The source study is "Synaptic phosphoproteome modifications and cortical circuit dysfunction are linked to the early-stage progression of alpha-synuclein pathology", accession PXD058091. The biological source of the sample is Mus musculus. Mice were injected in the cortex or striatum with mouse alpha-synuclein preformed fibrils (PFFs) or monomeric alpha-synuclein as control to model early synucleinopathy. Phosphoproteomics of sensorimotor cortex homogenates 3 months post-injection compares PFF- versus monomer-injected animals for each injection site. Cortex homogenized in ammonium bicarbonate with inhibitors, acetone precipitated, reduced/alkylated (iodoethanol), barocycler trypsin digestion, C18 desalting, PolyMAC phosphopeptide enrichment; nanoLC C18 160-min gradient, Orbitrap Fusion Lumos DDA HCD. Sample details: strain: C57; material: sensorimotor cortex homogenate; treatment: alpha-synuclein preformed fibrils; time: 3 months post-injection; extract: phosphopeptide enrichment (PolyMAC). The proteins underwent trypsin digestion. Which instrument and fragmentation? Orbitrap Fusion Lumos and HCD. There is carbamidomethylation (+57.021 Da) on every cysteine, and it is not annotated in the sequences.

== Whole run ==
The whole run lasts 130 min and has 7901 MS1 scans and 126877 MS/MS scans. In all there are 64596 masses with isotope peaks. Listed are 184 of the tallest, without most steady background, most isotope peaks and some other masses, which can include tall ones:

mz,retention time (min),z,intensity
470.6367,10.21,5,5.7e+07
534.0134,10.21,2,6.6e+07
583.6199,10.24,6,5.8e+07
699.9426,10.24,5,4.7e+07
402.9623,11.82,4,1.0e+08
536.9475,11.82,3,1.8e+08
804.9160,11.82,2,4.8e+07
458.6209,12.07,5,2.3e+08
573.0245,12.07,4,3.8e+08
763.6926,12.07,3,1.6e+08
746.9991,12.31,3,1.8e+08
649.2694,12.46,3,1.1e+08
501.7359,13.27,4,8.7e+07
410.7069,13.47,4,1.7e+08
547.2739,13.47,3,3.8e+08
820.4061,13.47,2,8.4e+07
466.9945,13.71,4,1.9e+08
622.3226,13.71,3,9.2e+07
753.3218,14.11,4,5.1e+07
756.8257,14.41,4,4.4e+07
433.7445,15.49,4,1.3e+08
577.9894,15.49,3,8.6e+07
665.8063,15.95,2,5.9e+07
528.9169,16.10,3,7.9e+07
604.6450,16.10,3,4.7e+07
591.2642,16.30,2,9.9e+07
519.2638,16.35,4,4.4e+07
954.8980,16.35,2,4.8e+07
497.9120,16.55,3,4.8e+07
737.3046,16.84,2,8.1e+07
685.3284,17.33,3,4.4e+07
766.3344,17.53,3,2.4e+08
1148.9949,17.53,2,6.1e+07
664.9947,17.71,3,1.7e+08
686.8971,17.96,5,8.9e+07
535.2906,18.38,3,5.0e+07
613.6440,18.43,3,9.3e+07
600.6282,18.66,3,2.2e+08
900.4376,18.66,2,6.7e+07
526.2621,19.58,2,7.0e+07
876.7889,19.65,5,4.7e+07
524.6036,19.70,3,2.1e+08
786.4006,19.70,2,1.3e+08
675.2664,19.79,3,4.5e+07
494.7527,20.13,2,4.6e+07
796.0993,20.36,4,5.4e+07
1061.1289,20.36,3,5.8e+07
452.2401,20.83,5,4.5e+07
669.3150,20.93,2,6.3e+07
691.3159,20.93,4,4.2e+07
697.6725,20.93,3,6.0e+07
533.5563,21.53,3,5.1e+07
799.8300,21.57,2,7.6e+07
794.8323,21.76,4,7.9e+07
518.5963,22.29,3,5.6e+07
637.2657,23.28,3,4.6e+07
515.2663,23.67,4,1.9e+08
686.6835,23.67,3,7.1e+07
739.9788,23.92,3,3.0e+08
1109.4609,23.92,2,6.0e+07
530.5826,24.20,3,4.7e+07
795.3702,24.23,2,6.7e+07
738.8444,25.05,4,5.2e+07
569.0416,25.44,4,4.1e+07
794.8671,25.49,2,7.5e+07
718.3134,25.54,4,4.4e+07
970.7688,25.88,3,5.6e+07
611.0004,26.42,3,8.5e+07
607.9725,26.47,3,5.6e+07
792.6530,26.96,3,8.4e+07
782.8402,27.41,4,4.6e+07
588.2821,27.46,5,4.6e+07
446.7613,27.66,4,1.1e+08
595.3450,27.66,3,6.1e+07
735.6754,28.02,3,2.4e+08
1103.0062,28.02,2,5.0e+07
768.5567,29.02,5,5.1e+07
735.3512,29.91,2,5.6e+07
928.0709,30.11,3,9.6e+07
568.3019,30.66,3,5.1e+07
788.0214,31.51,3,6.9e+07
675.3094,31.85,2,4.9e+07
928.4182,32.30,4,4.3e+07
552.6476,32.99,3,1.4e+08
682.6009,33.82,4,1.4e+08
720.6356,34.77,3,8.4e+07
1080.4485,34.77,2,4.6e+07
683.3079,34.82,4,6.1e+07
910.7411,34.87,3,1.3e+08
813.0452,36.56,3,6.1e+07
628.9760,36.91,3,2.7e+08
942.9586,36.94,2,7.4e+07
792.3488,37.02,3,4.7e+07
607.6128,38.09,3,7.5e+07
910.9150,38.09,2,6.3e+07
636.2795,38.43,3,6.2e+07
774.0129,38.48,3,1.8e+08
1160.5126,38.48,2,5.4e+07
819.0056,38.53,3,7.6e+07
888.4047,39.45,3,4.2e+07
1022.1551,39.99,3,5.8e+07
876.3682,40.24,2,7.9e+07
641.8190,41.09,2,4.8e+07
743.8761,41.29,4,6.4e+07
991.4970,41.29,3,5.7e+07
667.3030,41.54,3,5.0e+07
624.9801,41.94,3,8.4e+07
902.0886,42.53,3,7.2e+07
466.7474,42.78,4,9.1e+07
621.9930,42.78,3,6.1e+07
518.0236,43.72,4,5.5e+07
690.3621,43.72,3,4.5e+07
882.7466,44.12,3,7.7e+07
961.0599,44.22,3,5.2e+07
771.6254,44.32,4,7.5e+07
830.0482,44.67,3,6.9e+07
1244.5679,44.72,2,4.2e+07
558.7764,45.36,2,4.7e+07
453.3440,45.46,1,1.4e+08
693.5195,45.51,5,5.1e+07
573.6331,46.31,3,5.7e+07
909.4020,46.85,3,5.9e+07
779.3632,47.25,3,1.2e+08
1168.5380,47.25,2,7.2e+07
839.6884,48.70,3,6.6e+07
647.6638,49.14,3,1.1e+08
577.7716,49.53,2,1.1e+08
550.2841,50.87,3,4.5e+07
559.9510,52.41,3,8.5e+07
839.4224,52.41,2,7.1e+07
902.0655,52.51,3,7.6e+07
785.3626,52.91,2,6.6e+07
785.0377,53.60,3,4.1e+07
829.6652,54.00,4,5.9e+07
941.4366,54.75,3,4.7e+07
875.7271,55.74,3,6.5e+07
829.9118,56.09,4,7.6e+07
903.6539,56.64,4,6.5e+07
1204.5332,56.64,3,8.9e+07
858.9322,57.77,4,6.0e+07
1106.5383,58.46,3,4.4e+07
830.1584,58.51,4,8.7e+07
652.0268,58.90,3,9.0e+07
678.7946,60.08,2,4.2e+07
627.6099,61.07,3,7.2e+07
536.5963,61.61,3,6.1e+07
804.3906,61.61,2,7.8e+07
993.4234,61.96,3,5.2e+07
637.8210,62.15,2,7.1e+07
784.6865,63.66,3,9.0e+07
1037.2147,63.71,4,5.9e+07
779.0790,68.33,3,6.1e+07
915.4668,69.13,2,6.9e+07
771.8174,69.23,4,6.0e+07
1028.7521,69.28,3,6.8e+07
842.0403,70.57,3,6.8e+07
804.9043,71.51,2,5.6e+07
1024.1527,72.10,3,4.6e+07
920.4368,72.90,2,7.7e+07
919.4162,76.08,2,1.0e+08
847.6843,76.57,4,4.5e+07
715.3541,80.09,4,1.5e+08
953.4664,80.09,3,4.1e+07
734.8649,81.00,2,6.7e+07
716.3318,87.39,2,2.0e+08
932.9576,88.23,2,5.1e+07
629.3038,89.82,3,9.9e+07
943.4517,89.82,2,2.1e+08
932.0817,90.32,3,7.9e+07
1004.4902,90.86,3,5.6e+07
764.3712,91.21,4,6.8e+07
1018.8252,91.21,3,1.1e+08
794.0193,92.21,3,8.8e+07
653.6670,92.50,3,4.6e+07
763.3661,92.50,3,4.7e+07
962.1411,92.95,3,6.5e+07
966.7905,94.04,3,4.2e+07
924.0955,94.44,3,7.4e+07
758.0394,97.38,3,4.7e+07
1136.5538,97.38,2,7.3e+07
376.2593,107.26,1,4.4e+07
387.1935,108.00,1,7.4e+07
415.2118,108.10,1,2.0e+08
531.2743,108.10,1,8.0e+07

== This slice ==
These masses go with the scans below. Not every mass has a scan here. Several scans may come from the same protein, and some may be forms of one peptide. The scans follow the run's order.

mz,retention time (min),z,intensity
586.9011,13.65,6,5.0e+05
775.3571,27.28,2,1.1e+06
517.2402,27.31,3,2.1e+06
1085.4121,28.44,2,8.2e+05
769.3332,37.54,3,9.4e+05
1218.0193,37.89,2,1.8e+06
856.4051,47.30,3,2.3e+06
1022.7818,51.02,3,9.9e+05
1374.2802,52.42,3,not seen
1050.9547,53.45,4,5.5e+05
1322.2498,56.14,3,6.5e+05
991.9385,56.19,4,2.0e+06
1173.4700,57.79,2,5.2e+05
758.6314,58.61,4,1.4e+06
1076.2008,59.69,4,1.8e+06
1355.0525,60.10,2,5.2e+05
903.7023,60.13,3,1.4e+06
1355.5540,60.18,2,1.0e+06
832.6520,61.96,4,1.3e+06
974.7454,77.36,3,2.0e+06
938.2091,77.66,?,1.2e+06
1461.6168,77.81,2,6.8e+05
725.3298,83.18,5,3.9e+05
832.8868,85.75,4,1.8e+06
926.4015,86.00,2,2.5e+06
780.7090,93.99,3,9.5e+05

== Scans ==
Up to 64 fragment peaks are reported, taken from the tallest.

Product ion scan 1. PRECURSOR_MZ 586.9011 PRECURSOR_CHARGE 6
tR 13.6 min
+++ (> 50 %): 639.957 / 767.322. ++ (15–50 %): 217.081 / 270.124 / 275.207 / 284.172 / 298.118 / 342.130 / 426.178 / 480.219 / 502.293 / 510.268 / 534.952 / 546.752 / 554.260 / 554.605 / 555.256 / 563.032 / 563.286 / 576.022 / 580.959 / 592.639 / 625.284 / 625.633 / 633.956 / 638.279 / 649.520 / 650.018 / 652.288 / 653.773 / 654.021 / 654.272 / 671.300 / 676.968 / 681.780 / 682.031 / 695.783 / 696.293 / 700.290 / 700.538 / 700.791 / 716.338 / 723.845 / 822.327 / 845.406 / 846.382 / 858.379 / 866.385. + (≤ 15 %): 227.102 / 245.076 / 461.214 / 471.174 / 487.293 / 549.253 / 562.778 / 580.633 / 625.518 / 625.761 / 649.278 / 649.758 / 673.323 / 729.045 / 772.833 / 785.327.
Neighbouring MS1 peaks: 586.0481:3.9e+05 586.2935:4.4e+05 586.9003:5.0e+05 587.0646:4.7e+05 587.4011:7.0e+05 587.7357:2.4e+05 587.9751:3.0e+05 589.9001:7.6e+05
Interpretation: QWECDGENDCHDHSDEAPKNPHCTSPEHK, low, 60%
Protein: Prolow-density lipoprotein receptor-related protein 1 (Lrp1, Q91ZX7), if the peptide is right
Fragment annotation: [(284.172, "y2"), (298.118, "b2-NH3"), (426.178, "b3-H2O"), (510.268, "y4"), (546.752, "y9++"), (716.338, "y12++"), (858.379, "y7")]

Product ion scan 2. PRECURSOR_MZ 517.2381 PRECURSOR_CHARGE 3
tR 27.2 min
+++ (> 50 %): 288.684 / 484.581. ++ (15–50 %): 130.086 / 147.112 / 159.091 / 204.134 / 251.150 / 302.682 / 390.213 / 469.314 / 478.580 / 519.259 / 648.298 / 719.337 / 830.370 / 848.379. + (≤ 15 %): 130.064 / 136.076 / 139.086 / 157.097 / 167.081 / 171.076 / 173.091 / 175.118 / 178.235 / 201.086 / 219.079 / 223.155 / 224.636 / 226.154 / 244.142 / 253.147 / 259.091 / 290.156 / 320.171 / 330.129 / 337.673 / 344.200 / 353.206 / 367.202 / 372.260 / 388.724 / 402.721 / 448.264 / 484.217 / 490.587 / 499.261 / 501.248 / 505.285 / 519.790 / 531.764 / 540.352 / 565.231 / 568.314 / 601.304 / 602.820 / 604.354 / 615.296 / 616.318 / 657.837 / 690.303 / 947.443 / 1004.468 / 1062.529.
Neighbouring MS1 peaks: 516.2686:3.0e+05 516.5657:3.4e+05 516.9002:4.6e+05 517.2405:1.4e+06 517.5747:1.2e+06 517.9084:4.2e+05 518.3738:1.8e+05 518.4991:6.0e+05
Interpretation: HLS(+79.97)KGVEAEEWGK, high, 99%
Protein: a variant or close relative of Dynamin-1-like protein (Dnm1l, Q8K1M6)
Fragment annotation: [(130.086, "y1-NH3"), (147.112, "y1"), (157.097, "int GV"), (159.091, "imm W"), (173.091, "int EA-CO"), (201.086, "int EA"), (204.134, "y2"), (223.155, "a2"), (224.636, "b4-H3PO4++"), (251.150, "b2"), (253.147, "b5-H3PO4++"), (259.091, "int EE"), (302.682, "b6-H3PO4++"), (320.171, "b3-H3PO4"), (330.129, "int EAE"), (367.202, "b7-H3PO4++"), (390.213, "y3"), (402.721, "b8-H3PO4++"), (448.264, "b4-H3PO4"), (484.581, "precursor-H3PO4+++"), (501.248, "y4-H2O"), (505.285, "b5-H3PO4"), (519.259, "y4"), (531.764, "b10-H3PO4++"), (604.354, "b6-H3PO4"), (648.298, "y5"), (657.837, "y12-H3PO4++"), (719.337, "y6"), (830.370, "y7-H2O"), (848.379, "y7"), (947.443, "y8"), (1004.468, "y9"), (1062.529, "b10-H3PO4")]

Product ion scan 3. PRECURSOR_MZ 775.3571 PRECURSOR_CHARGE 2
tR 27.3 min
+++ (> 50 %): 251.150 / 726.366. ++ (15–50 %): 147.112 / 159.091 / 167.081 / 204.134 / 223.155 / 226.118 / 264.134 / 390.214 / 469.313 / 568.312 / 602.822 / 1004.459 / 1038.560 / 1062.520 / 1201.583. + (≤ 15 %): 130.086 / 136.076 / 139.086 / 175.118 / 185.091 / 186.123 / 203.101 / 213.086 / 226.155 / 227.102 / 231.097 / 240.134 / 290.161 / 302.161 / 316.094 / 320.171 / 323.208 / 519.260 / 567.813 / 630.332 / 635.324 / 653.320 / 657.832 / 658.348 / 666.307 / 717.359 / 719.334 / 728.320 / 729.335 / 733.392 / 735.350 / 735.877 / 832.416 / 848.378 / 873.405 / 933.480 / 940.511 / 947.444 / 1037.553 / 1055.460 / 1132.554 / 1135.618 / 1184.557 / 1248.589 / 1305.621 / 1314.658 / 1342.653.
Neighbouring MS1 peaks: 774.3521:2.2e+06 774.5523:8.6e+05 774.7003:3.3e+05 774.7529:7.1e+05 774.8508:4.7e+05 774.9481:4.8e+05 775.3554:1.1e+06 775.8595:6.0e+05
Same neutral mass as scan 2, in a different charge state and at about the same time. Shared peaks include that scan's y1, y2, y3, y4, y6, y7, y8 and y9.
Interpretation: HLS(+79.97)KGVEAEEWGK, high, 99%
Protein: a variant or close relative of Dynamin-1-like protein (Dnm1l, Q8K1M6)
Fragment annotation: [(130.086, "y1-NH3"), (147.112, "y1"), (159.091, "imm W"), (186.123, "y2-H2O"), (204.134, "y2"), (223.155, "a2"), (251.150, "b2"), (320.171, "b3-H3PO4"), (390.214, "y3"), (519.260, "y4"), (653.320, "b12-H3PO4++"), (657.832, "y12-H3PO4++"), (719.334, "y6"), (726.366, "precursor-H3PO4++"), (733.392, "b7-H3PO4"), (848.378, "y7"), (933.480, "b9-H3PO4"), (947.444, "y8"), (1004.459, "y9"), (1062.520, "b10-H3PO4"), (1132.554, "y10"), (1201.583, "y11-H3PO4"), (1248.589, "b11-H3PO4"), (1305.621, "b12-H3PO4"), (1314.658, "y12-H3PO4")]

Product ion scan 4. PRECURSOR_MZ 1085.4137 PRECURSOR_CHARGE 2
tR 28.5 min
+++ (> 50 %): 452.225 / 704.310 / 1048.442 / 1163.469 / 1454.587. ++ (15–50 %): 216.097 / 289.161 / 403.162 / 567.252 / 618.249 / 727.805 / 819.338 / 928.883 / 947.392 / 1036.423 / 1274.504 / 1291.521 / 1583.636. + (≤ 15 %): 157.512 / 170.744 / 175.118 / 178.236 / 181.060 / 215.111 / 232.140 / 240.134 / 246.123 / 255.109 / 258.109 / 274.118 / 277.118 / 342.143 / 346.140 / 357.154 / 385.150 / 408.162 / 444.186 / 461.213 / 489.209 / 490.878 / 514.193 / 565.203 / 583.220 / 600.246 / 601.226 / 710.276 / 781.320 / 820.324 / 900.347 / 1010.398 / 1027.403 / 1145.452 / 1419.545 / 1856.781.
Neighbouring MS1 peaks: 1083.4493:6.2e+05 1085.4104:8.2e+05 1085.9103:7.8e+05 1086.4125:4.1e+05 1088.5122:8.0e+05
Interpretation: SQGS(+79.97)FEYQDTQDHDYGGR, high, 99%
Protein: Protein bassoon (Bsn, O88737)
Fragment annotation: [(175.118, "y1"), (215.111, "y2-NH3"), (216.097, "b2"), (232.140, "y2"), (255.109, "b3-H2O"), (277.118, "int FE"), (289.161, "y3"), (342.143, "b4-H3PO4"), (452.225, "y4"), (489.209, "b5-H3PO4"), (567.252, "y5"), (618.249, "b6-H3PO4"), (704.310, "y6"), (727.805, "y12++"), (781.320, "b7-H3PO4"), (819.338, "y7"), (928.883, "y16-H3PO4++"), (947.392, "y8"), (1036.423, "precursor-H3PO4++"), (1048.442, "y9"), (1145.452, "y10-H2O"), (1163.469, "y10"), (1274.504, "y11-NH3"), (1291.521, "y11"), (1454.587, "y12"), (1583.636, "y13")]

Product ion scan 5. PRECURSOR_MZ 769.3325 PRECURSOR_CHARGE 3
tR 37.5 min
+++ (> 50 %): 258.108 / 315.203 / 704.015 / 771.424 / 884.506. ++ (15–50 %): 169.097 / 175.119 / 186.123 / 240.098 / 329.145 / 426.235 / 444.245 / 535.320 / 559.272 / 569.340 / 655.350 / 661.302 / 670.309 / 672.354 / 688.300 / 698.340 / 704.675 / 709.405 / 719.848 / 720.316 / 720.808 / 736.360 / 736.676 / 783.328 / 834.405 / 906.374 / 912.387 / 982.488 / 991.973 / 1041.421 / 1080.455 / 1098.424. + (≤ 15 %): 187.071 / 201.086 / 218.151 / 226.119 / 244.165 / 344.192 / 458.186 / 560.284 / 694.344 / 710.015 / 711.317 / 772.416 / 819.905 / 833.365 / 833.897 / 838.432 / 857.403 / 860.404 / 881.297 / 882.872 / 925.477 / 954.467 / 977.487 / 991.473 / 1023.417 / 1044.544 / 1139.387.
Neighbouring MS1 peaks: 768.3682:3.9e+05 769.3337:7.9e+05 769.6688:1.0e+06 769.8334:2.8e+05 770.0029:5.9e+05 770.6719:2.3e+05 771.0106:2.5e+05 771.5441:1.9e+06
Interpretation: KGSAEGS(+79.97)S(+79.97)DEEGKLVIDEPAK, medium, 70% or KGS(+79.97)AEGS(+79.97)SDEEGKLVIDEPAK, very low, 15% or KGS(+79.97)AEGSS(+79.97)DEEGKLVIDEPAK, very low, 10%
The site of the modification is ambiguous.
Protein: Hepatoma-derived growth factor (Hdgf, P51859)
Fragment annotation (first sequence): [(169.097, "b2-NH3"), (186.123, "b2"), (218.151, "y2"), (240.098, "int AEG-H2O"), (258.108, "int AEG"), (315.203, "y3"), (344.192, "b4"), (426.235, "y4-H2O"), (444.245, "y4"), (535.320, "y10++"), (559.272, "y5"), (655.350, "y12-H2O++"), (672.354, "y6"), (736.676, "precursor-H3PO4+++"), (771.424, "y7"), (881.297, "b9-H3PO4"), (884.506, "y8"), (1080.455, "b20++"), (1139.387, "b11-H3PO4")]

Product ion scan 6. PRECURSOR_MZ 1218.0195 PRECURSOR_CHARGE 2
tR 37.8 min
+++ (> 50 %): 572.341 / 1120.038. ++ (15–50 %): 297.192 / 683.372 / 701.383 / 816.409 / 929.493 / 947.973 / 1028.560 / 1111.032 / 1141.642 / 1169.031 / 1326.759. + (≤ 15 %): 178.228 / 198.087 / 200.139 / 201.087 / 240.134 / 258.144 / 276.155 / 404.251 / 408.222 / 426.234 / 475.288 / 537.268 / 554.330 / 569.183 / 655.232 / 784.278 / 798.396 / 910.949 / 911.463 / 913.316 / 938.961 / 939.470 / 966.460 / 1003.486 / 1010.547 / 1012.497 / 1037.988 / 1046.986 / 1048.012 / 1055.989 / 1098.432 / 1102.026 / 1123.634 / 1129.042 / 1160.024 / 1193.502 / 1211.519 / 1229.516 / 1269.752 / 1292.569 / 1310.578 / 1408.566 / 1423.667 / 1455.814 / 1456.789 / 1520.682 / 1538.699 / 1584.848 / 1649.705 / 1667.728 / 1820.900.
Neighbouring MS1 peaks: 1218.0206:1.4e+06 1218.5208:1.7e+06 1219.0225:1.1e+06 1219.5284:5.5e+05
Interpretation: GS(+79.97)AEGSS(+79.97)DEEGKLVIDEPAKEK, low, 40% or GSAEGS(+79.97)S(+79.97)DEEGKLVIDEPAKEK, very low, 30% or GS(+79.97)AEGS(+79.97)SDEEGKLVIDEPAKEK, very low, 25%
The site of the modification is ambiguous.
Protein: Hepatoma-derived growth factor (Hdgf, P51859)
Fragment annotation (first sequence): [(198.087, "b3-H3PO4"), (200.139, "int AK"), (201.087, "int AE"), (258.144, "y2-H2O"), (276.155, "y2"), (297.192, "int PAK"), (404.251, "y3"), (426.234, "int EPAK"), (475.288, "y4"), (554.330, "y5-H2O"), (572.341, "y5"), (683.372, "y6-H2O"), (701.383, "y6"), (798.396, "y7-H2O"), (816.409, "y7"), (929.493, "y8"), (1010.547, "y9-H2O"), (1028.560, "y9"), (1123.634, "y10-H2O"), (1141.642, "y10"), (1169.031, "precursor-H3PO4++"), (1269.752, "y11"), (1326.759, "y12"), (1408.566, "b14-H3PO4"), (1455.814, "y13"), (1584.848, "y14")]

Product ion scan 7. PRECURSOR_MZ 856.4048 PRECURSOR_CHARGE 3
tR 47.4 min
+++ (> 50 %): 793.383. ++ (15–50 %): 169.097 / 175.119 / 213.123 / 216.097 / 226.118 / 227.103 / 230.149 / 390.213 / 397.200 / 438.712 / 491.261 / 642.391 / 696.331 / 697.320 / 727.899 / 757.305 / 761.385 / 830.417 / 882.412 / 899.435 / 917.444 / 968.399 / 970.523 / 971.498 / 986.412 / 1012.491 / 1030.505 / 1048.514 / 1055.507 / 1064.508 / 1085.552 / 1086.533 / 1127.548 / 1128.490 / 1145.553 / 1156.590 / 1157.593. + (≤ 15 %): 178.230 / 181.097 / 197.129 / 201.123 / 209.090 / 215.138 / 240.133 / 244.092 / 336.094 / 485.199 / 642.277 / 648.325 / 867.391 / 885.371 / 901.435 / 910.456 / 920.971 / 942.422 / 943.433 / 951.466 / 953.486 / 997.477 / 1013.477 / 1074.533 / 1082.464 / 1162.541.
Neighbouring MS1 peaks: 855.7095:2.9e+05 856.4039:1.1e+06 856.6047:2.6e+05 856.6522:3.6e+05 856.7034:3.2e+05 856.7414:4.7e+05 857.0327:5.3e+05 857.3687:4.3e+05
Interpretation: unassigned

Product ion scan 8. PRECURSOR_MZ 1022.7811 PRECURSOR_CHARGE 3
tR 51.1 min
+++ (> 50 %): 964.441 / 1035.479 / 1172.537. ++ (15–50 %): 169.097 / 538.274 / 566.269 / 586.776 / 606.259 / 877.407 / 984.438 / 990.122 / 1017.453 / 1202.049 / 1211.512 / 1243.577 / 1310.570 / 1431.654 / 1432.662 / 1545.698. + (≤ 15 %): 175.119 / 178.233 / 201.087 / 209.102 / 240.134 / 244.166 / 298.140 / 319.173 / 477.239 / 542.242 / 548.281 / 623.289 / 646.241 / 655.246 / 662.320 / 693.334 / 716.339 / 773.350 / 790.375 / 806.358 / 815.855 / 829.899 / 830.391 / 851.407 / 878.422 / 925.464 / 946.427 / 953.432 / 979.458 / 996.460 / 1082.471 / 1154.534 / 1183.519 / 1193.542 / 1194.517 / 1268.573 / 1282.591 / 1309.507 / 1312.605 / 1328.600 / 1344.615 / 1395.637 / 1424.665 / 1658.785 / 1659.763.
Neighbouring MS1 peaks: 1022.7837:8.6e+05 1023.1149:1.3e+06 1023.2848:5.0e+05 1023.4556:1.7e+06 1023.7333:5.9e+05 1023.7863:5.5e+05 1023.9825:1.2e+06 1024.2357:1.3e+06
Interpretation: VGGTNHGGGS(+79.97)FEEVLNSTAHASSQNASAGSR, high, 99%
Protein: Tpd52l1 protein (Tpd52l1, B2RUC1)
Fragment annotation: [(175.119, "y1"), (209.102, "int AH"), (319.173, "y3"), (477.239, "y5"), (538.274, "a6"), (548.281, "y6"), (566.269, "b6"), (586.776, "y12++"), (606.259, "b7-NH3"), (623.289, "b7"), (646.241, "b13-H2O++"), (655.246, "b13++"), (662.320, "y7"), (716.339, "y15++"), (773.350, "y16++"), (790.375, "y8"), (806.358, "b10-H3PO4"), (829.899, "y17++"), (877.407, "y9"), (946.427, "y10-H2O"), (953.432, "b11-H3PO4"), (964.441, "y10"), (990.122, "precursor-H3PO4+++"), (1017.453, "y11-H2O"), (1035.479, "y11"), (1082.471, "b12-H3PO4"), (1154.534, "y12-H2O"), (1172.537, "y12"), (1194.517, "b24-NH3++"), (1202.049, "y25-H3PO4++"), (1211.512, "b13-H3PO4"), (1243.577, "y13"), (1309.507, "b13"), (1310.570, "b14-H3PO4"), (1344.615, "y14"), (1431.654, "y15"), (1432.662, "y15 isotope"), (1545.698, "y16"), (1658.785, "y17")]

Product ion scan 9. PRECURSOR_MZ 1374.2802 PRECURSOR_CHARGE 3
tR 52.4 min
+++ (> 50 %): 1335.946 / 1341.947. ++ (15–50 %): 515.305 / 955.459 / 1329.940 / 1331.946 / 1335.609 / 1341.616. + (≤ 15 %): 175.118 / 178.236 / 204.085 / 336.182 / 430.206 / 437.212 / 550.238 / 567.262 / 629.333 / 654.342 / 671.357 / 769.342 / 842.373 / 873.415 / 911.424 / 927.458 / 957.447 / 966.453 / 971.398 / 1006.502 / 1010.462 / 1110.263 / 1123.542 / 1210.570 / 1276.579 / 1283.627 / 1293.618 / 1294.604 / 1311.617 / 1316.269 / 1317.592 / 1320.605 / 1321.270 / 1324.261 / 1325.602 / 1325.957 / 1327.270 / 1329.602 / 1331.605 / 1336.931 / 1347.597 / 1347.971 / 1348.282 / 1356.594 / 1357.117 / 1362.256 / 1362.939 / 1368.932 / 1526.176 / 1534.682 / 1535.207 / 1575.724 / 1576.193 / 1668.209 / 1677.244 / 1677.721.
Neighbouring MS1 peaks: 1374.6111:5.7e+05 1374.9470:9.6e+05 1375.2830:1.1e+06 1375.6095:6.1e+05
Interpretation: SRGEHSSTLPASTPSYTSGTSPTSLSSLEEDSDSS(+79.97)PSRR, medium, 75% or SRGEHSSTLPASTPSYTSGTSPTSLSSLEEDSDS(+79.97)SPSRR, very low, 10%
The site of the modification is ambiguous.
Protein: Protein bassoon (Bsn, O88737)
Fragment annotation (first sequence): [(175.118, "y1"), (336.182, "y6-H3PO4++"), (430.206, "b4"), (437.212, "y8-H3PO4++"), (515.305, "y4"), (550.238, "b5-NH3"), (567.262, "b5"), (671.357, "y6-H3PO4"), (769.342, "y6"), (842.373, "b8"), (873.415, "y8-H3PO4"), (927.458, "a9"), (955.459, "b9"), (966.453, "y18-H3PO4++"), (971.398, "y8"), (1123.542, "b11"), (1210.570, "b12"), (1283.627, "a13"), (1293.618, "b13-H2O"), (1294.604, "b13-NH3"), (1311.617, "b13"), (1341.616, "precursor-H3PO4+++"), (1341.947, "precursor-H3PO4+++ isotope"), (1356.594, "y26-H3PO4++"), (1526.176, "y29-H2O++"), (1534.682, "y30-H3PO4++"), (1575.724, "b31++"), (1668.209, "b33-NH3++")]

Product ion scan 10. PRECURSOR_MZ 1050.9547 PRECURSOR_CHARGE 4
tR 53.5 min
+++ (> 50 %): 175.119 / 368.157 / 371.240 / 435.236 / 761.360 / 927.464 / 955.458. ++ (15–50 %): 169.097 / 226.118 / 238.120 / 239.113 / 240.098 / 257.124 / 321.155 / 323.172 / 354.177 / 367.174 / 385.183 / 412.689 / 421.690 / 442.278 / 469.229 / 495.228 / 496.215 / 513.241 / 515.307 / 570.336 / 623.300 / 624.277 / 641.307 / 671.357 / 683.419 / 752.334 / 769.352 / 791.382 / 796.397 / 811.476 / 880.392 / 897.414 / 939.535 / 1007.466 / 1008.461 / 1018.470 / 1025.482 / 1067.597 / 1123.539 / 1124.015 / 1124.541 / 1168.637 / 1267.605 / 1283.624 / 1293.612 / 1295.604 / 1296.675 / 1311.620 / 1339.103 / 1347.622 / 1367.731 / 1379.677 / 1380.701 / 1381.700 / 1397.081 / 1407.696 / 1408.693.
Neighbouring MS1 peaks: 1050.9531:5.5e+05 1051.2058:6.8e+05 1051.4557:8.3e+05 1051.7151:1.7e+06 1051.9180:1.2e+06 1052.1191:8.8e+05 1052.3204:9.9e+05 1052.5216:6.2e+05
Interpretation: SRGEHSSTLPASTPSYTSGTS(+79.97)PTSLSSLEEDSDSS(+79.97)PSRR, very low, 15% or SRGEHSSTLPASTPS(+79.97)YTSGTSPTSLSSLEEDSDSS(+79.97)PSRR, very low, 5% or SRGEHSSTLPASTPSYTS(+79.97)GTSPTSLSSLEEDSDSS(+79.97)PSRR, very low, 5%
The site of the modification is ambiguous.
Protein: Protein bassoon (Bsn, O88737), if the peptide is right
Fragment annotation (first sequence): [(175.119, "y1"), (412.689, "b8-H2O++"), (421.690, "b8++"), (469.229, "b9-H2O++"), (515.307, "y4"), (671.357, "y6-H3PO4"), (927.464, "a9"), (955.458, "b9"), (1123.539, "b11"), (1124.541, "b11 isotope"), (1283.624, "a13"), (1293.612, "b13-H2O"), (1311.620, "b13"), (1397.081, "y25++"), (1408.693, "b14")]

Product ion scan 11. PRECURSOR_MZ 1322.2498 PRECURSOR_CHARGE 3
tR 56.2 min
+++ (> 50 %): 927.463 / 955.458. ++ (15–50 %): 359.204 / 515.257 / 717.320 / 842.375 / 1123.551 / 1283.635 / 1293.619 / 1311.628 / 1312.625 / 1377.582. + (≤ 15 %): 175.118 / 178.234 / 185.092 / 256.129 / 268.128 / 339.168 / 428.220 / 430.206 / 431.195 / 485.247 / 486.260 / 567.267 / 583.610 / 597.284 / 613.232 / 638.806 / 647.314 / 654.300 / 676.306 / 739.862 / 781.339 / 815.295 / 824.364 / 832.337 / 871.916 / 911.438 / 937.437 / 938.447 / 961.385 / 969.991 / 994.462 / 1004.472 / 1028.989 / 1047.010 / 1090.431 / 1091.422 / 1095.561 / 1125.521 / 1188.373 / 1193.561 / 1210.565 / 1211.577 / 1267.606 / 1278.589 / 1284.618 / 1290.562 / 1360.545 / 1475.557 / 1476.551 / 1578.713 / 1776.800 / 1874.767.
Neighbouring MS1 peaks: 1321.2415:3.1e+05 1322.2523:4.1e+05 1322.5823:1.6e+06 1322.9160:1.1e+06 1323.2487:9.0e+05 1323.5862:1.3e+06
Interpretation: SRGEHSSTLPASTPSYTSGTSPTSLSSLEEDSDSS(+79.97)PSR, fairly high, 85%
Protein: Protein bassoon (Bsn, O88737)
Fragment annotation: [(175.118, "y1"), (185.092, "int PS"), (256.129, "int PAS"), (359.204, "y3"), (428.220, "y4-H3PO4"), (430.206, "b4"), (486.260, "int PTSLS"), (515.257, "y5-H3PO4"), (567.267, "b5"), (597.284, "b12-NH3++"), (613.232, "y5"), (647.314, "b13-H2O++"), (654.300, "b6"), (717.320, "y7-H3PO4"), (815.295, "y7"), (824.364, "b8-H2O"), (832.337, "y8-H3PO4"), (842.375, "b8"), (871.916, "b17-NH3++"), (927.463, "a9"), (937.437, "b9-H2O"), (938.447, "b9-H2O isotope"), (955.458, "b9"), (961.385, "y9-H3PO4"), (994.462, "b20-NH3++"), (1090.431, "y10-H3PO4"), (1095.561, "a11"), (1123.551, "b11"), (1193.561, "b12-NH3"), (1210.565, "b12"), (1211.577, "b12 isotope"), (1283.635, "a13"), (1290.562, "y12-H3PO4"), (1293.619, "b13-H2O"), (1311.628, "b13"), (1312.625, "b13 isotope"), (1377.582, "y13-H3PO4"), (1475.557, "y13"), (1476.551, "y13 isotope")]

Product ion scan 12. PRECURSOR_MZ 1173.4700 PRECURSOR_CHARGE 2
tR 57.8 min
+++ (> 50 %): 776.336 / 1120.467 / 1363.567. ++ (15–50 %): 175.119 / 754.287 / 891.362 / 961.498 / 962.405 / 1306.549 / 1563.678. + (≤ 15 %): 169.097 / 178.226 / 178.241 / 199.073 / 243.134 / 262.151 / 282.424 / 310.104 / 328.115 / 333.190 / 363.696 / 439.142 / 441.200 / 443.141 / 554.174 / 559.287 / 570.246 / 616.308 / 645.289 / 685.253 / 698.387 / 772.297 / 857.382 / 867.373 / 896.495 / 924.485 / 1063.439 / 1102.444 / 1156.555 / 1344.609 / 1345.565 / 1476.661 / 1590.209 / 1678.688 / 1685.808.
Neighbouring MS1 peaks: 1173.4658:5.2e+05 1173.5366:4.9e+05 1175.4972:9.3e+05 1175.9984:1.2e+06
Interpretation: LES(+79.97)EEDSIGWGTADCGPEASR, high, 98%
Protein: Mitogen-activated protein kinase kinase kinase 4 (Map3k4, O08648)
Fragment annotation: [(175.119, "y1"), (243.134, "b2"), (262.151, "y2"), (333.190, "y3"), (441.200, "b4-H3PO4"), (559.287, "y5"), (570.246, "b5-H3PO4"), (616.308, "y6"), (772.297, "b7-H3PO4"), (776.336, "y7"), (891.362, "y8"), (962.405, "y9"), (1063.439, "y10"), (1102.444, "y11-H2O"), (1120.467, "y11"), (1306.549, "y12"), (1345.565, "y13-H2O"), (1363.567, "y13"), (1476.661, "y14"), (1563.678, "y15"), (1678.688, "y16")]

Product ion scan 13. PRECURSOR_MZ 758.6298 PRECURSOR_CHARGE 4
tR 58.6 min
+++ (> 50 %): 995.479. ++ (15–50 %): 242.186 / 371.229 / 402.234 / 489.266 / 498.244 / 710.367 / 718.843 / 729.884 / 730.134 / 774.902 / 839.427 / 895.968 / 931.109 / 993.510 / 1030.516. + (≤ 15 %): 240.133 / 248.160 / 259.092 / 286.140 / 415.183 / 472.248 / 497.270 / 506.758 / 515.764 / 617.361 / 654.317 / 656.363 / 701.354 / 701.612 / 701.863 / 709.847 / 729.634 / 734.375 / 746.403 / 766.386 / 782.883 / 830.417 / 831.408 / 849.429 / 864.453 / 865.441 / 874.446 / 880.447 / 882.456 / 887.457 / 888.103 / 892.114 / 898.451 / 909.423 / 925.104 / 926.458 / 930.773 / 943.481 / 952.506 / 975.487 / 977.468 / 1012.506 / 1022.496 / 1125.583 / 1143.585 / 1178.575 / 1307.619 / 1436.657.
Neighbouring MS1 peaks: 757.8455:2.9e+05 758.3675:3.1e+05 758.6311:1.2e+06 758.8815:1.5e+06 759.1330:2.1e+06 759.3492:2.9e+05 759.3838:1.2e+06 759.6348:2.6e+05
Interpretation: LKEGLDISHLQGQEELLSS(+79.97)QEKSPGTK, fairly high, 95%
Protein: Solute carrier family 12 member 2 (Slc12a2, P55012)
Fragment annotation: [(242.186, "b2"), (248.160, "y2"), (286.140, "int GLD"), (371.229, "b3"), (402.234, "y4"), (415.183, "int EGLD"), (489.266, "y5"), (497.270, "b9++"), (515.764, "y10-H3PO4++"), (617.361, "y6"), (656.363, "b6"), (701.863, "b13-NH3++"), (746.403, "y7"), (766.386, "b14-NH3++"), (774.902, "b14++"), (830.417, "b15-H2O++"), (839.427, "b15++"), (887.457, "b16-NH3++"), (895.968, "b16++"), (930.773, "y25+++"), (931.109, "y25+++ isotope"), (943.481, "y9-H3PO4"), (952.506, "b17++"), (1030.516, "y10-H3PO4"), (1143.585, "y11-H3PO4")]

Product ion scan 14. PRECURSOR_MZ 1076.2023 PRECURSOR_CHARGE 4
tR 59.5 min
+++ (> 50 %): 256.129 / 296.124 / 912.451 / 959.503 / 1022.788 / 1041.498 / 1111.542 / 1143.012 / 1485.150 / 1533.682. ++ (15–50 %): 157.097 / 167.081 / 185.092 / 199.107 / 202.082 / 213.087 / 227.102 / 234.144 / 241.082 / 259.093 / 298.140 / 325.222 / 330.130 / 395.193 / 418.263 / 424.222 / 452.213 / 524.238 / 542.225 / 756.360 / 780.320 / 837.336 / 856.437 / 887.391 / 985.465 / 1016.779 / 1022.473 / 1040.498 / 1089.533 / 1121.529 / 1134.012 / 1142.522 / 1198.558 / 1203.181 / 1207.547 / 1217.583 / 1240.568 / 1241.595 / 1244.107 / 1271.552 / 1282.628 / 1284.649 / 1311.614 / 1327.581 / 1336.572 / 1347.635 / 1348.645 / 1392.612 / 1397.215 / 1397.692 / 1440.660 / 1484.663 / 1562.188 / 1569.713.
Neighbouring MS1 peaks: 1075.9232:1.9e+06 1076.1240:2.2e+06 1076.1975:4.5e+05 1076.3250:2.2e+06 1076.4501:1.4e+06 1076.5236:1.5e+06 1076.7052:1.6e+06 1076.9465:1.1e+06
Interpretation: NST(+79.97)PSEPDSGQGPPAEEEEGEEEAAKEEAEAQGVRDHESL, low, 40% or NSTPS(+79.97)EPDSGQGPPAEEEEGEEEAAKEEAEAQGVRDHESL, very low, 30% or NSTPSEPDS(+79.97)GQGPPAEEEEGEEEAAKEEAEAQGVRDHESL, very low, 15%
The site of the modification is ambiguous.
Protein: Hepatoma-derived growth factor (Hdgf, P51859)
Fragment annotation (first sequence): [(202.082, "b2"), (298.140, "int PAE"), (330.130, "int AEE"), (395.193, "int PPAE"), (756.360, "y6"), (912.451, "y8"), (1022.473, "y28+++"), (1040.498, "y9"), (1111.542, "y10"), (1134.012, "y21-NH3++"), (1142.522, "y21++"), (1240.568, "y11"), (1271.552, "y23++"), (1311.614, "y12"), (1327.581, "y24-NH3++"), (1440.660, "y13"), (1484.663, "y27++"), (1569.713, "y14")]

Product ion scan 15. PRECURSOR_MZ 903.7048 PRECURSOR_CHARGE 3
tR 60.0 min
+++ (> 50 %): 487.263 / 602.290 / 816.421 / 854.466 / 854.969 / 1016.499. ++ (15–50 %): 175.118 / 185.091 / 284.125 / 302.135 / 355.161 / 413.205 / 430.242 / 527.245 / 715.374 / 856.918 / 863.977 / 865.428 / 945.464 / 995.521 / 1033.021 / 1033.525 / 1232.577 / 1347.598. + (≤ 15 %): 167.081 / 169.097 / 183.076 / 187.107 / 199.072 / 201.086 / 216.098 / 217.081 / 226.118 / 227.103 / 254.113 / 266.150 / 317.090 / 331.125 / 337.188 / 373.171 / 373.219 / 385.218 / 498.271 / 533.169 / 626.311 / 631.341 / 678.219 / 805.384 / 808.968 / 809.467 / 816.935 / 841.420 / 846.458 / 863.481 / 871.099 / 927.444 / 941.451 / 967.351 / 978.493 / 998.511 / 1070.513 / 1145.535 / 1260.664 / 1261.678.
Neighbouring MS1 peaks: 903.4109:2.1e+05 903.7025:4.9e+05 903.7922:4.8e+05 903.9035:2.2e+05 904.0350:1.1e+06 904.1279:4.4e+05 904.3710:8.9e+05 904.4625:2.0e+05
Interpretation: SSCSEYS(+79.97)PSPSLDSEAETLDGGPTR, very low, 35% or SSCSEYSPSPS(+79.97)LDSEAETLDGGPTR, very low, 20% or S(+79.97)SCSEYSPSPSLDSEAETLDGGPTR, very low, 15% or SSCS(+79.97)EYSPSPSLDSEAETLDGGPTR, very low, 10%
The site of the modification is ambiguous.
Protein: Protein bassoon (Bsn, O88737), if the peptide is right
Fragment annotation (first sequence): [(167.081, "int PS-H2O"), (175.118, "y1"), (183.076, "int EA-H2O"), (185.091, "int PS"), (199.072, "int SE-H2O"), (201.086, "int EA"), (217.081, "int SE"), (284.125, "int AET-H2O"), (302.135, "int AET"), (317.090, "b3-H2O"), (373.219, "y3"), (413.205, "int PSLD"), (430.242, "y4"), (487.263, "y5"), (533.169, "b5-H2O"), (602.290, "y6"), (715.374, "y7"), (816.421, "y8"), (927.444, "y9-H2O"), (945.464, "y9"), (967.351, "b9-H3PO4"), (1016.499, "y10"), (1145.535, "y11"), (1232.577, "y12"), (1347.598, "y13")]

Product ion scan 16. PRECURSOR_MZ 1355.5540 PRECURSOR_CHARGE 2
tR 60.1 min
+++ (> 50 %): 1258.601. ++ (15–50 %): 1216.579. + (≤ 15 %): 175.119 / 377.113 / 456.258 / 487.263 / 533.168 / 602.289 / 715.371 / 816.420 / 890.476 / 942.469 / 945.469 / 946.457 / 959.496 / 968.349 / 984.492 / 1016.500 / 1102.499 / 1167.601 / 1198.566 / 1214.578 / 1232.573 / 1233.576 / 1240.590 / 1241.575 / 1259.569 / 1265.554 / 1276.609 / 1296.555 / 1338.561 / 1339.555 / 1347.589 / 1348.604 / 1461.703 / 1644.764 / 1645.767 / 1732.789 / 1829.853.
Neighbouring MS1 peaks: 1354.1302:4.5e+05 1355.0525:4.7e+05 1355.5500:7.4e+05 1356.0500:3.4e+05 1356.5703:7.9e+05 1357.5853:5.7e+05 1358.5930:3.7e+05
Interpretation: SSCSEYS(+79.97)PSPSLDSEAETLDGGPTR as its M+1 isotope, very low, 20% or SSCSEYSPS(+79.97)PSLDSEAETLDGGPTR as its M+1 isotope, very low, 15% or S(+79.97)SCSEYSPSPSLDSEAETLDGGPTR as its M+1 isotope, very low, 15% or SSCSEY(+79.97)SPSPSLDSEAETLDGGPTR as its M+1 isotope, very low, 10%
The site of the modification is ambiguous.
Protein: Protein bassoon (Bsn, O88737), if the peptide is right
Fragment annotation (first sequence): [(175.119, "y1"), (487.263, "y5"), (533.168, "b5-H2O"), (602.289, "y6"), (715.371, "y7"), (816.420, "y8"), (945.469, "y9"), (1016.500, "y10"), (1232.573, "y12"), (1233.576, "y12 isotope"), (1347.589, "y13"), (1348.604, "y13 isotope"), (1644.764, "y16"), (1645.767, "y16 isotope")]

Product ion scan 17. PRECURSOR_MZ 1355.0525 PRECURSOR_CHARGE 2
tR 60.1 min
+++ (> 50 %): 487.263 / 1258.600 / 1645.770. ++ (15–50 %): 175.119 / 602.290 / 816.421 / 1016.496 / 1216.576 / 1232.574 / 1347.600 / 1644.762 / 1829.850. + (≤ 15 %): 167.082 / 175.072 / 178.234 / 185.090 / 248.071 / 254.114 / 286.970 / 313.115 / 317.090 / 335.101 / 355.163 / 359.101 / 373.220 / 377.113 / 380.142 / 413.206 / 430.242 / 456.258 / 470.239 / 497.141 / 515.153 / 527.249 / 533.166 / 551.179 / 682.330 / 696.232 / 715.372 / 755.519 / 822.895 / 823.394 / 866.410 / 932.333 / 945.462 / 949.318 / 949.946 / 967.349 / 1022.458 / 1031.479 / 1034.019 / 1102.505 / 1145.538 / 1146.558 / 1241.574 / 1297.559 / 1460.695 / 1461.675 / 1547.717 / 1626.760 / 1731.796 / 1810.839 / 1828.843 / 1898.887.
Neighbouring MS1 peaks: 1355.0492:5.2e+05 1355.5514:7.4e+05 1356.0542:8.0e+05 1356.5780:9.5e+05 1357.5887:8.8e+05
Interpretation: SSCSEYS(+79.97)PSPSLDSEAETLDGGPTR, fairly high, 90%
Protein: Protein bassoon (Bsn, O88737)
Fragment annotation: [(167.082, "int PS-H2O"), (175.072, "b2"), (175.119, "y1"), (185.090, "int PS"), (248.071, "int SC"), (317.090, "b3-H2O"), (335.101, "b3"), (359.101, "int CSE-H2O"), (373.220, "y3"), (377.113, "int CSE"), (413.206, "int PSLD"), (430.242, "y4"), (470.239, "y5-NH3"), (487.263, "y5"), (515.153, "int YS(+79.97)PS"), (533.166, "b5-H2O"), (551.179, "b5"), (602.290, "y6"), (696.232, "b6-H2O"), (715.372, "y7"), (816.421, "y8"), (822.895, "y16++"), (823.394, "y16++ isotope"), (866.410, "y17++"), (945.462, "y9"), (967.349, "b9-H3PO4"), (1016.496, "y10"), (1145.538, "y11"), (1232.574, "y12"), (1347.600, "y13"), (1460.695, "y14"), (1547.717, "y15"), (1626.760, "y16-H2O"), (1644.762, "y16"), (1645.770, "y16 isotope"), (1731.796, "y17"), (1810.839, "y18-H2O"), (1828.843, "y18"), (1829.850, "y18 isotope")]

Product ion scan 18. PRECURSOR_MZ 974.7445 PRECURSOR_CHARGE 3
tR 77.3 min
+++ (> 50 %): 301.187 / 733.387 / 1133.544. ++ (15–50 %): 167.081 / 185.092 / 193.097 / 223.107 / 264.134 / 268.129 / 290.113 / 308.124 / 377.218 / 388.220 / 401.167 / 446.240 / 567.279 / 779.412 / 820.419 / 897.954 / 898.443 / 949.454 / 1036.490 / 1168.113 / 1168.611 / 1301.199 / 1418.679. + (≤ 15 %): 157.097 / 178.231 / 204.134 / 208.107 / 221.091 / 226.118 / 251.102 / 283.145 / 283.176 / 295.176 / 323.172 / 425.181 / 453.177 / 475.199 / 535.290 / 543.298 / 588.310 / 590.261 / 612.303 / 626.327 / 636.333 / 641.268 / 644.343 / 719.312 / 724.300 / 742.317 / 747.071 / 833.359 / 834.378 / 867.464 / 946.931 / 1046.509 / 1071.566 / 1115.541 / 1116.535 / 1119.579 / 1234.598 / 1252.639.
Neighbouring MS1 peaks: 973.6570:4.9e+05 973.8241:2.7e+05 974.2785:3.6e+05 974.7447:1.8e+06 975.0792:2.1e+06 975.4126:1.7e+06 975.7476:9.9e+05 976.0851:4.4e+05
Interpretation: GYSYFTGSS(+79.97)PPLS(+79.97)PSTPSESPTFSPGK, medium, 75% or GYSYFTGS(+79.97)SPPLS(+79.97)PSTPSESPTFSPGK, very low, 15% or GYSYFT(+79.97)GSSPPLS(+79.97)PSTPSESPTFSPGK, very low, 5%
The site of the modification is ambiguous.
Protein: Protein bassoon (Bsn, O88737)
Fragment annotation (first sequence): [(157.097, "int PS-CO"), (167.081, "int PS-H2O"), (185.092, "int PS"), (193.097, "a2"), (204.134, "y2"), (221.091, "b2"), (223.107, "int YS-CO"), (251.102, "int YS"), (283.176, "y3-H2O"), (290.113, "b3-H2O"), (301.187, "y3"), (308.124, "b3"), (388.220, "y4"), (401.167, "int PSES"), (453.177, "b4-H2O"), (535.290, "y5"), (567.279, "y11++"), (636.333, "y6"), (719.312, "b6"), (733.387, "y7"), (820.419, "y8"), (897.954, "y18-H3PO4++"), (946.931, "y18++"), (949.454, "y9"), (1036.490, "y10"), (1115.541, "y11-H2O"), (1116.535, "y11-NH3"), (1133.544, "y11"), (1234.598, "y12"), (1418.679, "y14")]

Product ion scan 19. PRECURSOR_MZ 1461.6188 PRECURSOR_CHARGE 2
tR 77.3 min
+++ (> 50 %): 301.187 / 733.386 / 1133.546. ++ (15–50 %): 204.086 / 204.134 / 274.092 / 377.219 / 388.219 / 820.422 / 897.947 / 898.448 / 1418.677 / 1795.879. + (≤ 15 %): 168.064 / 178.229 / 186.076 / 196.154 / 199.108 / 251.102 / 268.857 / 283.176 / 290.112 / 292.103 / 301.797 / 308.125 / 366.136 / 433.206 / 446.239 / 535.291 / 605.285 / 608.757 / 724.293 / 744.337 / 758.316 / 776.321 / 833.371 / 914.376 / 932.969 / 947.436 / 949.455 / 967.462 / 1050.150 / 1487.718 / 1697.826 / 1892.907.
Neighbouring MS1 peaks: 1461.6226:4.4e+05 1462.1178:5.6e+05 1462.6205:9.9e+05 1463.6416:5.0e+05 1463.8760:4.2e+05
Interpretation: GYSYFTGSS(+79.97)PPLS(+79.97)PSTPSESPTFSPGK, medium, 80% or GYSYFTGS(+79.97)SPPLS(+79.97)PSTPSESPTFSPGK, very low, 10%
The site of the modification is ambiguous.
Protein: Protein bassoon (Bsn, O88737)
Fragment annotation (first sequence): [(199.108, "int TP"), (204.134, "y2"), (251.102, "int YS"), (283.176, "y3-H2O"), (290.112, "b3-H2O"), (301.187, "y3"), (308.125, "b3"), (388.219, "y4"), (433.206, "int SPTF"), (535.291, "y5"), (733.386, "y7"), (758.316, "b7-H2O"), (776.321, "b7"), (820.422, "y8"), (897.947, "y18-H3PO4++"), (898.448, "y18-H3PO4++ isotope"), (949.455, "y9"), (1133.546, "y11"), (1418.677, "y14"), (1487.718, "y15-H3PO4"), (1697.826, "y17-H3PO4")]

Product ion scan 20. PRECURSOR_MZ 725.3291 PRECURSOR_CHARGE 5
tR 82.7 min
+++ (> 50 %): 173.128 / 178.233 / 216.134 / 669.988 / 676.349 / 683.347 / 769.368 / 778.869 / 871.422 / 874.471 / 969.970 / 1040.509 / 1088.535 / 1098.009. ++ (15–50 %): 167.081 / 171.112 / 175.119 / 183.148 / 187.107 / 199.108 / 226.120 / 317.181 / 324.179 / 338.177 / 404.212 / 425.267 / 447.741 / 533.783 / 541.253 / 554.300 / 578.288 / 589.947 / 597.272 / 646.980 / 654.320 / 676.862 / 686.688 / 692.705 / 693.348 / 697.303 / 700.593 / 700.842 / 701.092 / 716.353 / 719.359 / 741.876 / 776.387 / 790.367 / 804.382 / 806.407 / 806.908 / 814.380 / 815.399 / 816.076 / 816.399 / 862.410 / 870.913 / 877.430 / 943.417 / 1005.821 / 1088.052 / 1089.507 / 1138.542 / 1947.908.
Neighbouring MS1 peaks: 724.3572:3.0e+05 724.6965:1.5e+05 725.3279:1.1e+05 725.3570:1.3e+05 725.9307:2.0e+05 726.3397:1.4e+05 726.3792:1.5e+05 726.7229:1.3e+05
Interpretation: SKTPPS(+79.97)NLSPIEDAS(+79.97)PTEELRQAAEMEELHR, low, 40% or SKTPPSNLS(+79.97)PIEDAS(+79.97)PTEELRQAAEMEELHR, very low, 30% or SKTPPS(+79.97)NLS(+79.97)PIEDASPTEELRQAAEMEELHR, very low, 20%
The site of the modification is ambiguous.
Protein: Protein bassoon (Bsn, O88737)
Fragment annotation (first sequence): [(175.119, "y1"), (199.108, "b2-NH3"), (216.134, "b2"), (317.181, "b3"), (425.267, "y3"), (447.741, "b9-H3PO4++"), (554.300, "y4"), (646.980, "y16+++"), (683.347, "y5"), (741.876, "y12++"), (806.407, "y13++"), (806.908, "y13++ isotope"), (814.380, "y6"), (862.410, "y14-NH3++"), (870.913, "y14++"), (943.417, "y7"), (969.970, "y16++"), (1089.507, "b10")]

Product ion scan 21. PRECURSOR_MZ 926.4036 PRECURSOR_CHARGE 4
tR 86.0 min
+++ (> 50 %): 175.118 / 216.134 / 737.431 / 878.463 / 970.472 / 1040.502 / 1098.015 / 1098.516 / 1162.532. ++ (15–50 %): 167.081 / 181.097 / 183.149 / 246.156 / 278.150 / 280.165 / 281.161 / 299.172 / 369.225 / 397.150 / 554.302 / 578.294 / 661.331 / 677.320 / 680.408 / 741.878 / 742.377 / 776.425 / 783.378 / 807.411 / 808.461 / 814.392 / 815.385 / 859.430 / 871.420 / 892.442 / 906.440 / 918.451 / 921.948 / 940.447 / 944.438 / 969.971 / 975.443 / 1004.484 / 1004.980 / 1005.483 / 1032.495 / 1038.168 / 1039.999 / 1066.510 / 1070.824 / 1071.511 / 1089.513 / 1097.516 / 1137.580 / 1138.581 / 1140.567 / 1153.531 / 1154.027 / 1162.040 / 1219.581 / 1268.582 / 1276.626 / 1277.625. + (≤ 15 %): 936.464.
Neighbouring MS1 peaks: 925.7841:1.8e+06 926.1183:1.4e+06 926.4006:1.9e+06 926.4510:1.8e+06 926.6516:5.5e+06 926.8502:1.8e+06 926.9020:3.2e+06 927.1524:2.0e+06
Interpretation: SKT(+79.97)PPSNLS(+79.97)PIEDAS(+79.97)PTEELRQAAEMEELHR, medium, 70% or SKT(+79.97)PPS(+79.97)NLSPIEDAS(+79.97)PTEELRQAAEMEELHR, very low, 10%
The site of the modification is ambiguous.
Protein: Protein bassoon (Bsn, O88737)
Fragment annotation (first sequence): [(175.118, "y1"), (216.134, "b2"), (299.172, "b3-H3PO4"), (397.150, "b3"), (554.302, "y4"), (741.878, "y12++"), (742.377, "y12++ isotope"), (814.392, "y6"), (969.971, "y16++"), (970.472, "y16++ isotope"), (1004.484, "y17-H3PO4++"), (1004.980, "y17-H3PO4++ isotope"), (1005.483, "y17-H3PO4++ 2nd isotope"), (1039.999, "y18-H3PO4++"), (1097.516, "y19-H3PO4++"), (1098.015, "y19-H3PO4++ isotope"), (1098.516, "y19-H3PO4++ 2nd isotope"), (1162.040, "y20-H3PO4++")]

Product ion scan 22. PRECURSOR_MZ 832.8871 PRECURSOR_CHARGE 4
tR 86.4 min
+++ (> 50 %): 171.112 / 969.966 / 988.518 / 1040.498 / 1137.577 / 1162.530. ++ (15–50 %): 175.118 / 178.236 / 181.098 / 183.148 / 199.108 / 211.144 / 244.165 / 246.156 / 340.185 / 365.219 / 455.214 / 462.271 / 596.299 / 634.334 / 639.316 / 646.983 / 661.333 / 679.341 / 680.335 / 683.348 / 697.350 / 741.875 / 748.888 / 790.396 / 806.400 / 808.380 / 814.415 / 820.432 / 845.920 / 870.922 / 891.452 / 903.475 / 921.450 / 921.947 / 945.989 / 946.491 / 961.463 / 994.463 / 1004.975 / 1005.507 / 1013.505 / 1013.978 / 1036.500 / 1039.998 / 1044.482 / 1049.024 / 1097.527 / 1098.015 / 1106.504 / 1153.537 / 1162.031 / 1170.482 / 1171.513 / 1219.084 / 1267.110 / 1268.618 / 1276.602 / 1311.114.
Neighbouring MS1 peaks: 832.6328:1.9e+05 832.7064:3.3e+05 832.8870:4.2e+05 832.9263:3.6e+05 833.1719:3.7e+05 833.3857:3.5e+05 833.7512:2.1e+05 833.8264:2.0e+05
Interpretation: TPPSNLSPIEDAS(+79.97)PTEELRQAAEMEELHR as its M+1 isotope, fairly high, 85%
Protein: Protein bassoon (Bsn, O88737) (or a close relative)
Fragment annotation: [(171.112, "a2"), (175.118, "y1"), (181.098, "b2-H2O"), (199.108, "b2"), (340.185, "int PIE"), (455.214, "int PIED"), (596.299, "int PPSNLS"), (646.983, "y16+++"), (679.341, "b7-H2O"), (683.348, "y5"), (697.350, "b7"), (741.875, "y12++"), (806.400, "y13++"), (870.922, "y14++"), (921.450, "y15++"), (921.947, "y15++ isotope"), (961.463, "y16-NH3++"), (969.966, "y16++"), (1039.998, "y18-H3PO4++"), (1040.498, "y18-H3PO4++ isotope"), (1097.527, "y19-H3PO4++"), (1162.031, "y20-H3PO4++"), (1162.530, "y20-H3PO4++ isotope"), (1267.110, "y22-H3PO4++")]

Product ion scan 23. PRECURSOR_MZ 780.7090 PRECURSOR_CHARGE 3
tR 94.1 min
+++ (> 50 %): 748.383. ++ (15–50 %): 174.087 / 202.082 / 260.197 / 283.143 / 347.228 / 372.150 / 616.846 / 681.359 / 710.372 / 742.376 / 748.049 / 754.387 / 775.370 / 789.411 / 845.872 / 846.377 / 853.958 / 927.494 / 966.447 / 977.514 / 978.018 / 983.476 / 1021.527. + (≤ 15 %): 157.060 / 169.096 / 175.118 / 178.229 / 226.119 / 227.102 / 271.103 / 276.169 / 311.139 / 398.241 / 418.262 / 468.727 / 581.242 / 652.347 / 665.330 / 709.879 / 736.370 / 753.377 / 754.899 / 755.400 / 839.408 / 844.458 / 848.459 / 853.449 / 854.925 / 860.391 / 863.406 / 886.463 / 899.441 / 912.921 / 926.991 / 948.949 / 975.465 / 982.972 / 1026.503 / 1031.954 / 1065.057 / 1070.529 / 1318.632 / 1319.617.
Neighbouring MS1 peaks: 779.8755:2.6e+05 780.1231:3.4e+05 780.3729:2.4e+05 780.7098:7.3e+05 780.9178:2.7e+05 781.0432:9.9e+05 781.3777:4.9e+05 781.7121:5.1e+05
Interpretation: NSSTFKS(+79.97)FEERVETTVASLK, high, 99%
Protein: Tpd52l1 protein (Tpd52l1, B2RUC1)
Fragment annotation: [(174.087, "a2"), (202.082, "b2"), (260.197, "y2"), (271.103, "b3-H2O"), (347.228, "y3"), (372.150, "b4-H2O"), (418.262, "y4"), (616.846, "y11++"), (665.330, "b6"), (681.359, "y12++"), (748.049, "precursor-H3PO4+++"), (748.383, "precursor-H3PO4+++ isotope"), (754.899, "y13++"), (755.400, "y13++ isotope"), (789.411, "y14-H3PO4++"), (848.459, "y8"), (853.449, "y15-H3PO4++"), (863.406, "b15-H3PO4++"), (926.991, "y16-H3PO4++"), (927.494, "y16-H3PO4++ isotope"), (977.514, "y17-H3PO4++"), (978.018, "y17-H3PO4++ isotope"), (1026.503, "y17++"), (1031.954, "b18-H2O++")]

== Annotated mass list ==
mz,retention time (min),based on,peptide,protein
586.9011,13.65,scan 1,QWECDGENDCHDHSDEAPKNPHCTSPEHK (uncertain),"Lrp1, if the peptide is right"
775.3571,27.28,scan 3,HLS(+79.97)KGVEAEEWGK,a variant or close relative of Dnm1l
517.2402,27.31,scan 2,HLS(+79.97)KGVEAEEWGK,a variant or close relative of Dnm1l
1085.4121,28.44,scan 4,SQGS(+79.97)FEYQDTQDHDYGGR,Bsn
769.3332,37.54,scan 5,KGSAEGS(+79.97)S(+79.97)DEEGKLVIDEPAK (site uncertain),Hdgf
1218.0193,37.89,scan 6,GS(+79.97)AEGSS(+79.97)DEEGKLVIDEPAKEK (site uncertain),Hdgf
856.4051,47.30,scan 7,unknown,-
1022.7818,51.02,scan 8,VGGTNHGGGS(+79.97)FEEVLNSTAHASSQNASAGSR,Tpd52l1
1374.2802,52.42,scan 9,SRGEHSSTLPASTPSYTSGTSPTSLSSLEEDSDSS(+79.97)PSRR (site uncertain),Bsn
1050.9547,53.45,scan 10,SRGEHSSTLPASTPSYTSGTS(+79.97)PTSLSSLEEDSDSS(+79.97)PSRR (only a guess),"Bsn, if the peptide is right"
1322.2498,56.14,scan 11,SRGEHSSTLPASTPSYTSGTSPTSLSSLEEDSDSS(+79.97)PSR,Bsn
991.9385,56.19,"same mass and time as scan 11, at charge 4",SRGEHSSTLPASTPSYTSGTSPTSLSSLEEDSDSS(+79.97)PSR,Bsn
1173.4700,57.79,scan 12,LES(+79.97)EEDSIGWGTADCGPEASR,Map3k4
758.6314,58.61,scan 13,LKEGLDISHLQGQEELLSS(+79.97)QEKSPGTK,Slc12a2
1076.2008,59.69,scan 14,NST(+79.97)PSEPDSGQGPPAEEEEGEEEAAKEEAEAQGVRDHESL (site uncertain),Hdgf
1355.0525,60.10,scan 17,SSCSEYS(+79.97)PSPSLDSEAETLDGGPTR,Bsn
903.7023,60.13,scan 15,SSCSEYS(+79.97)PSPSLDSEAETLDGGPTR (only a guess),"Bsn, if the peptide is right"
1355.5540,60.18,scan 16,SSCSEYS(+79.97)PSPSLDSEAETLDGGPTR as its M+1 isotope (only a guess),"Bsn, if the peptide is right"
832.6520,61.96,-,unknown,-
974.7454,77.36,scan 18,GYSYFTGSS(+79.97)PPLS(+79.97)PSTPSESPTFSPGK (site uncertain),Bsn
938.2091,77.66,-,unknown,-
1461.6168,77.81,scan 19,GYSYFTGSS(+79.97)PPLS(+79.97)PSTPSESPTFSPGK (site uncertain),Bsn
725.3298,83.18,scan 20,SKTPPS(+79.97)NLSPIEDAS(+79.97)PTEELRQAAEMEELHR (site uncertain),Bsn
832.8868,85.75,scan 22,TPPSNLSPIEDAS(+79.97)PTEELRQAAEMEELHR as its M+1 isotope,Bsn (or a close relative)
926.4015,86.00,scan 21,SKT(+79.97)PPSNLS(+79.97)PIEDAS(+79.97)PTEELRQAAEMEELHR (site uncertain),Bsn
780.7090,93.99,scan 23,NSSTFKS(+79.97)FEERVETTVASLK,Tpd52l1

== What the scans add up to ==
- Scans 4, 9, 11, 17, 18, 19, 20, 21 and 22: 7 peptides of Protein bassoon (Bsn, O88737). These scans cover residues 985-1023, 1100-1155, 1233-1250 and 1474-1500 of its 3942 residues. 1 of the peptides could also come from a close relative. Scans 10, 15 and 16 may belong here too.
- Scans 5, 6 and 14: 3 peptides of Hepatoma-derived growth factor (Hdgf, P51859). These scans cover residues 126-148 and 198-237 of its 237 residues.
- Scans 8 and 23: 2 peptides of Tpd52l1 protein (Tpd52l1, B2RUC1). These scans cover residues 148-167 and 170-200 of its 209 residues.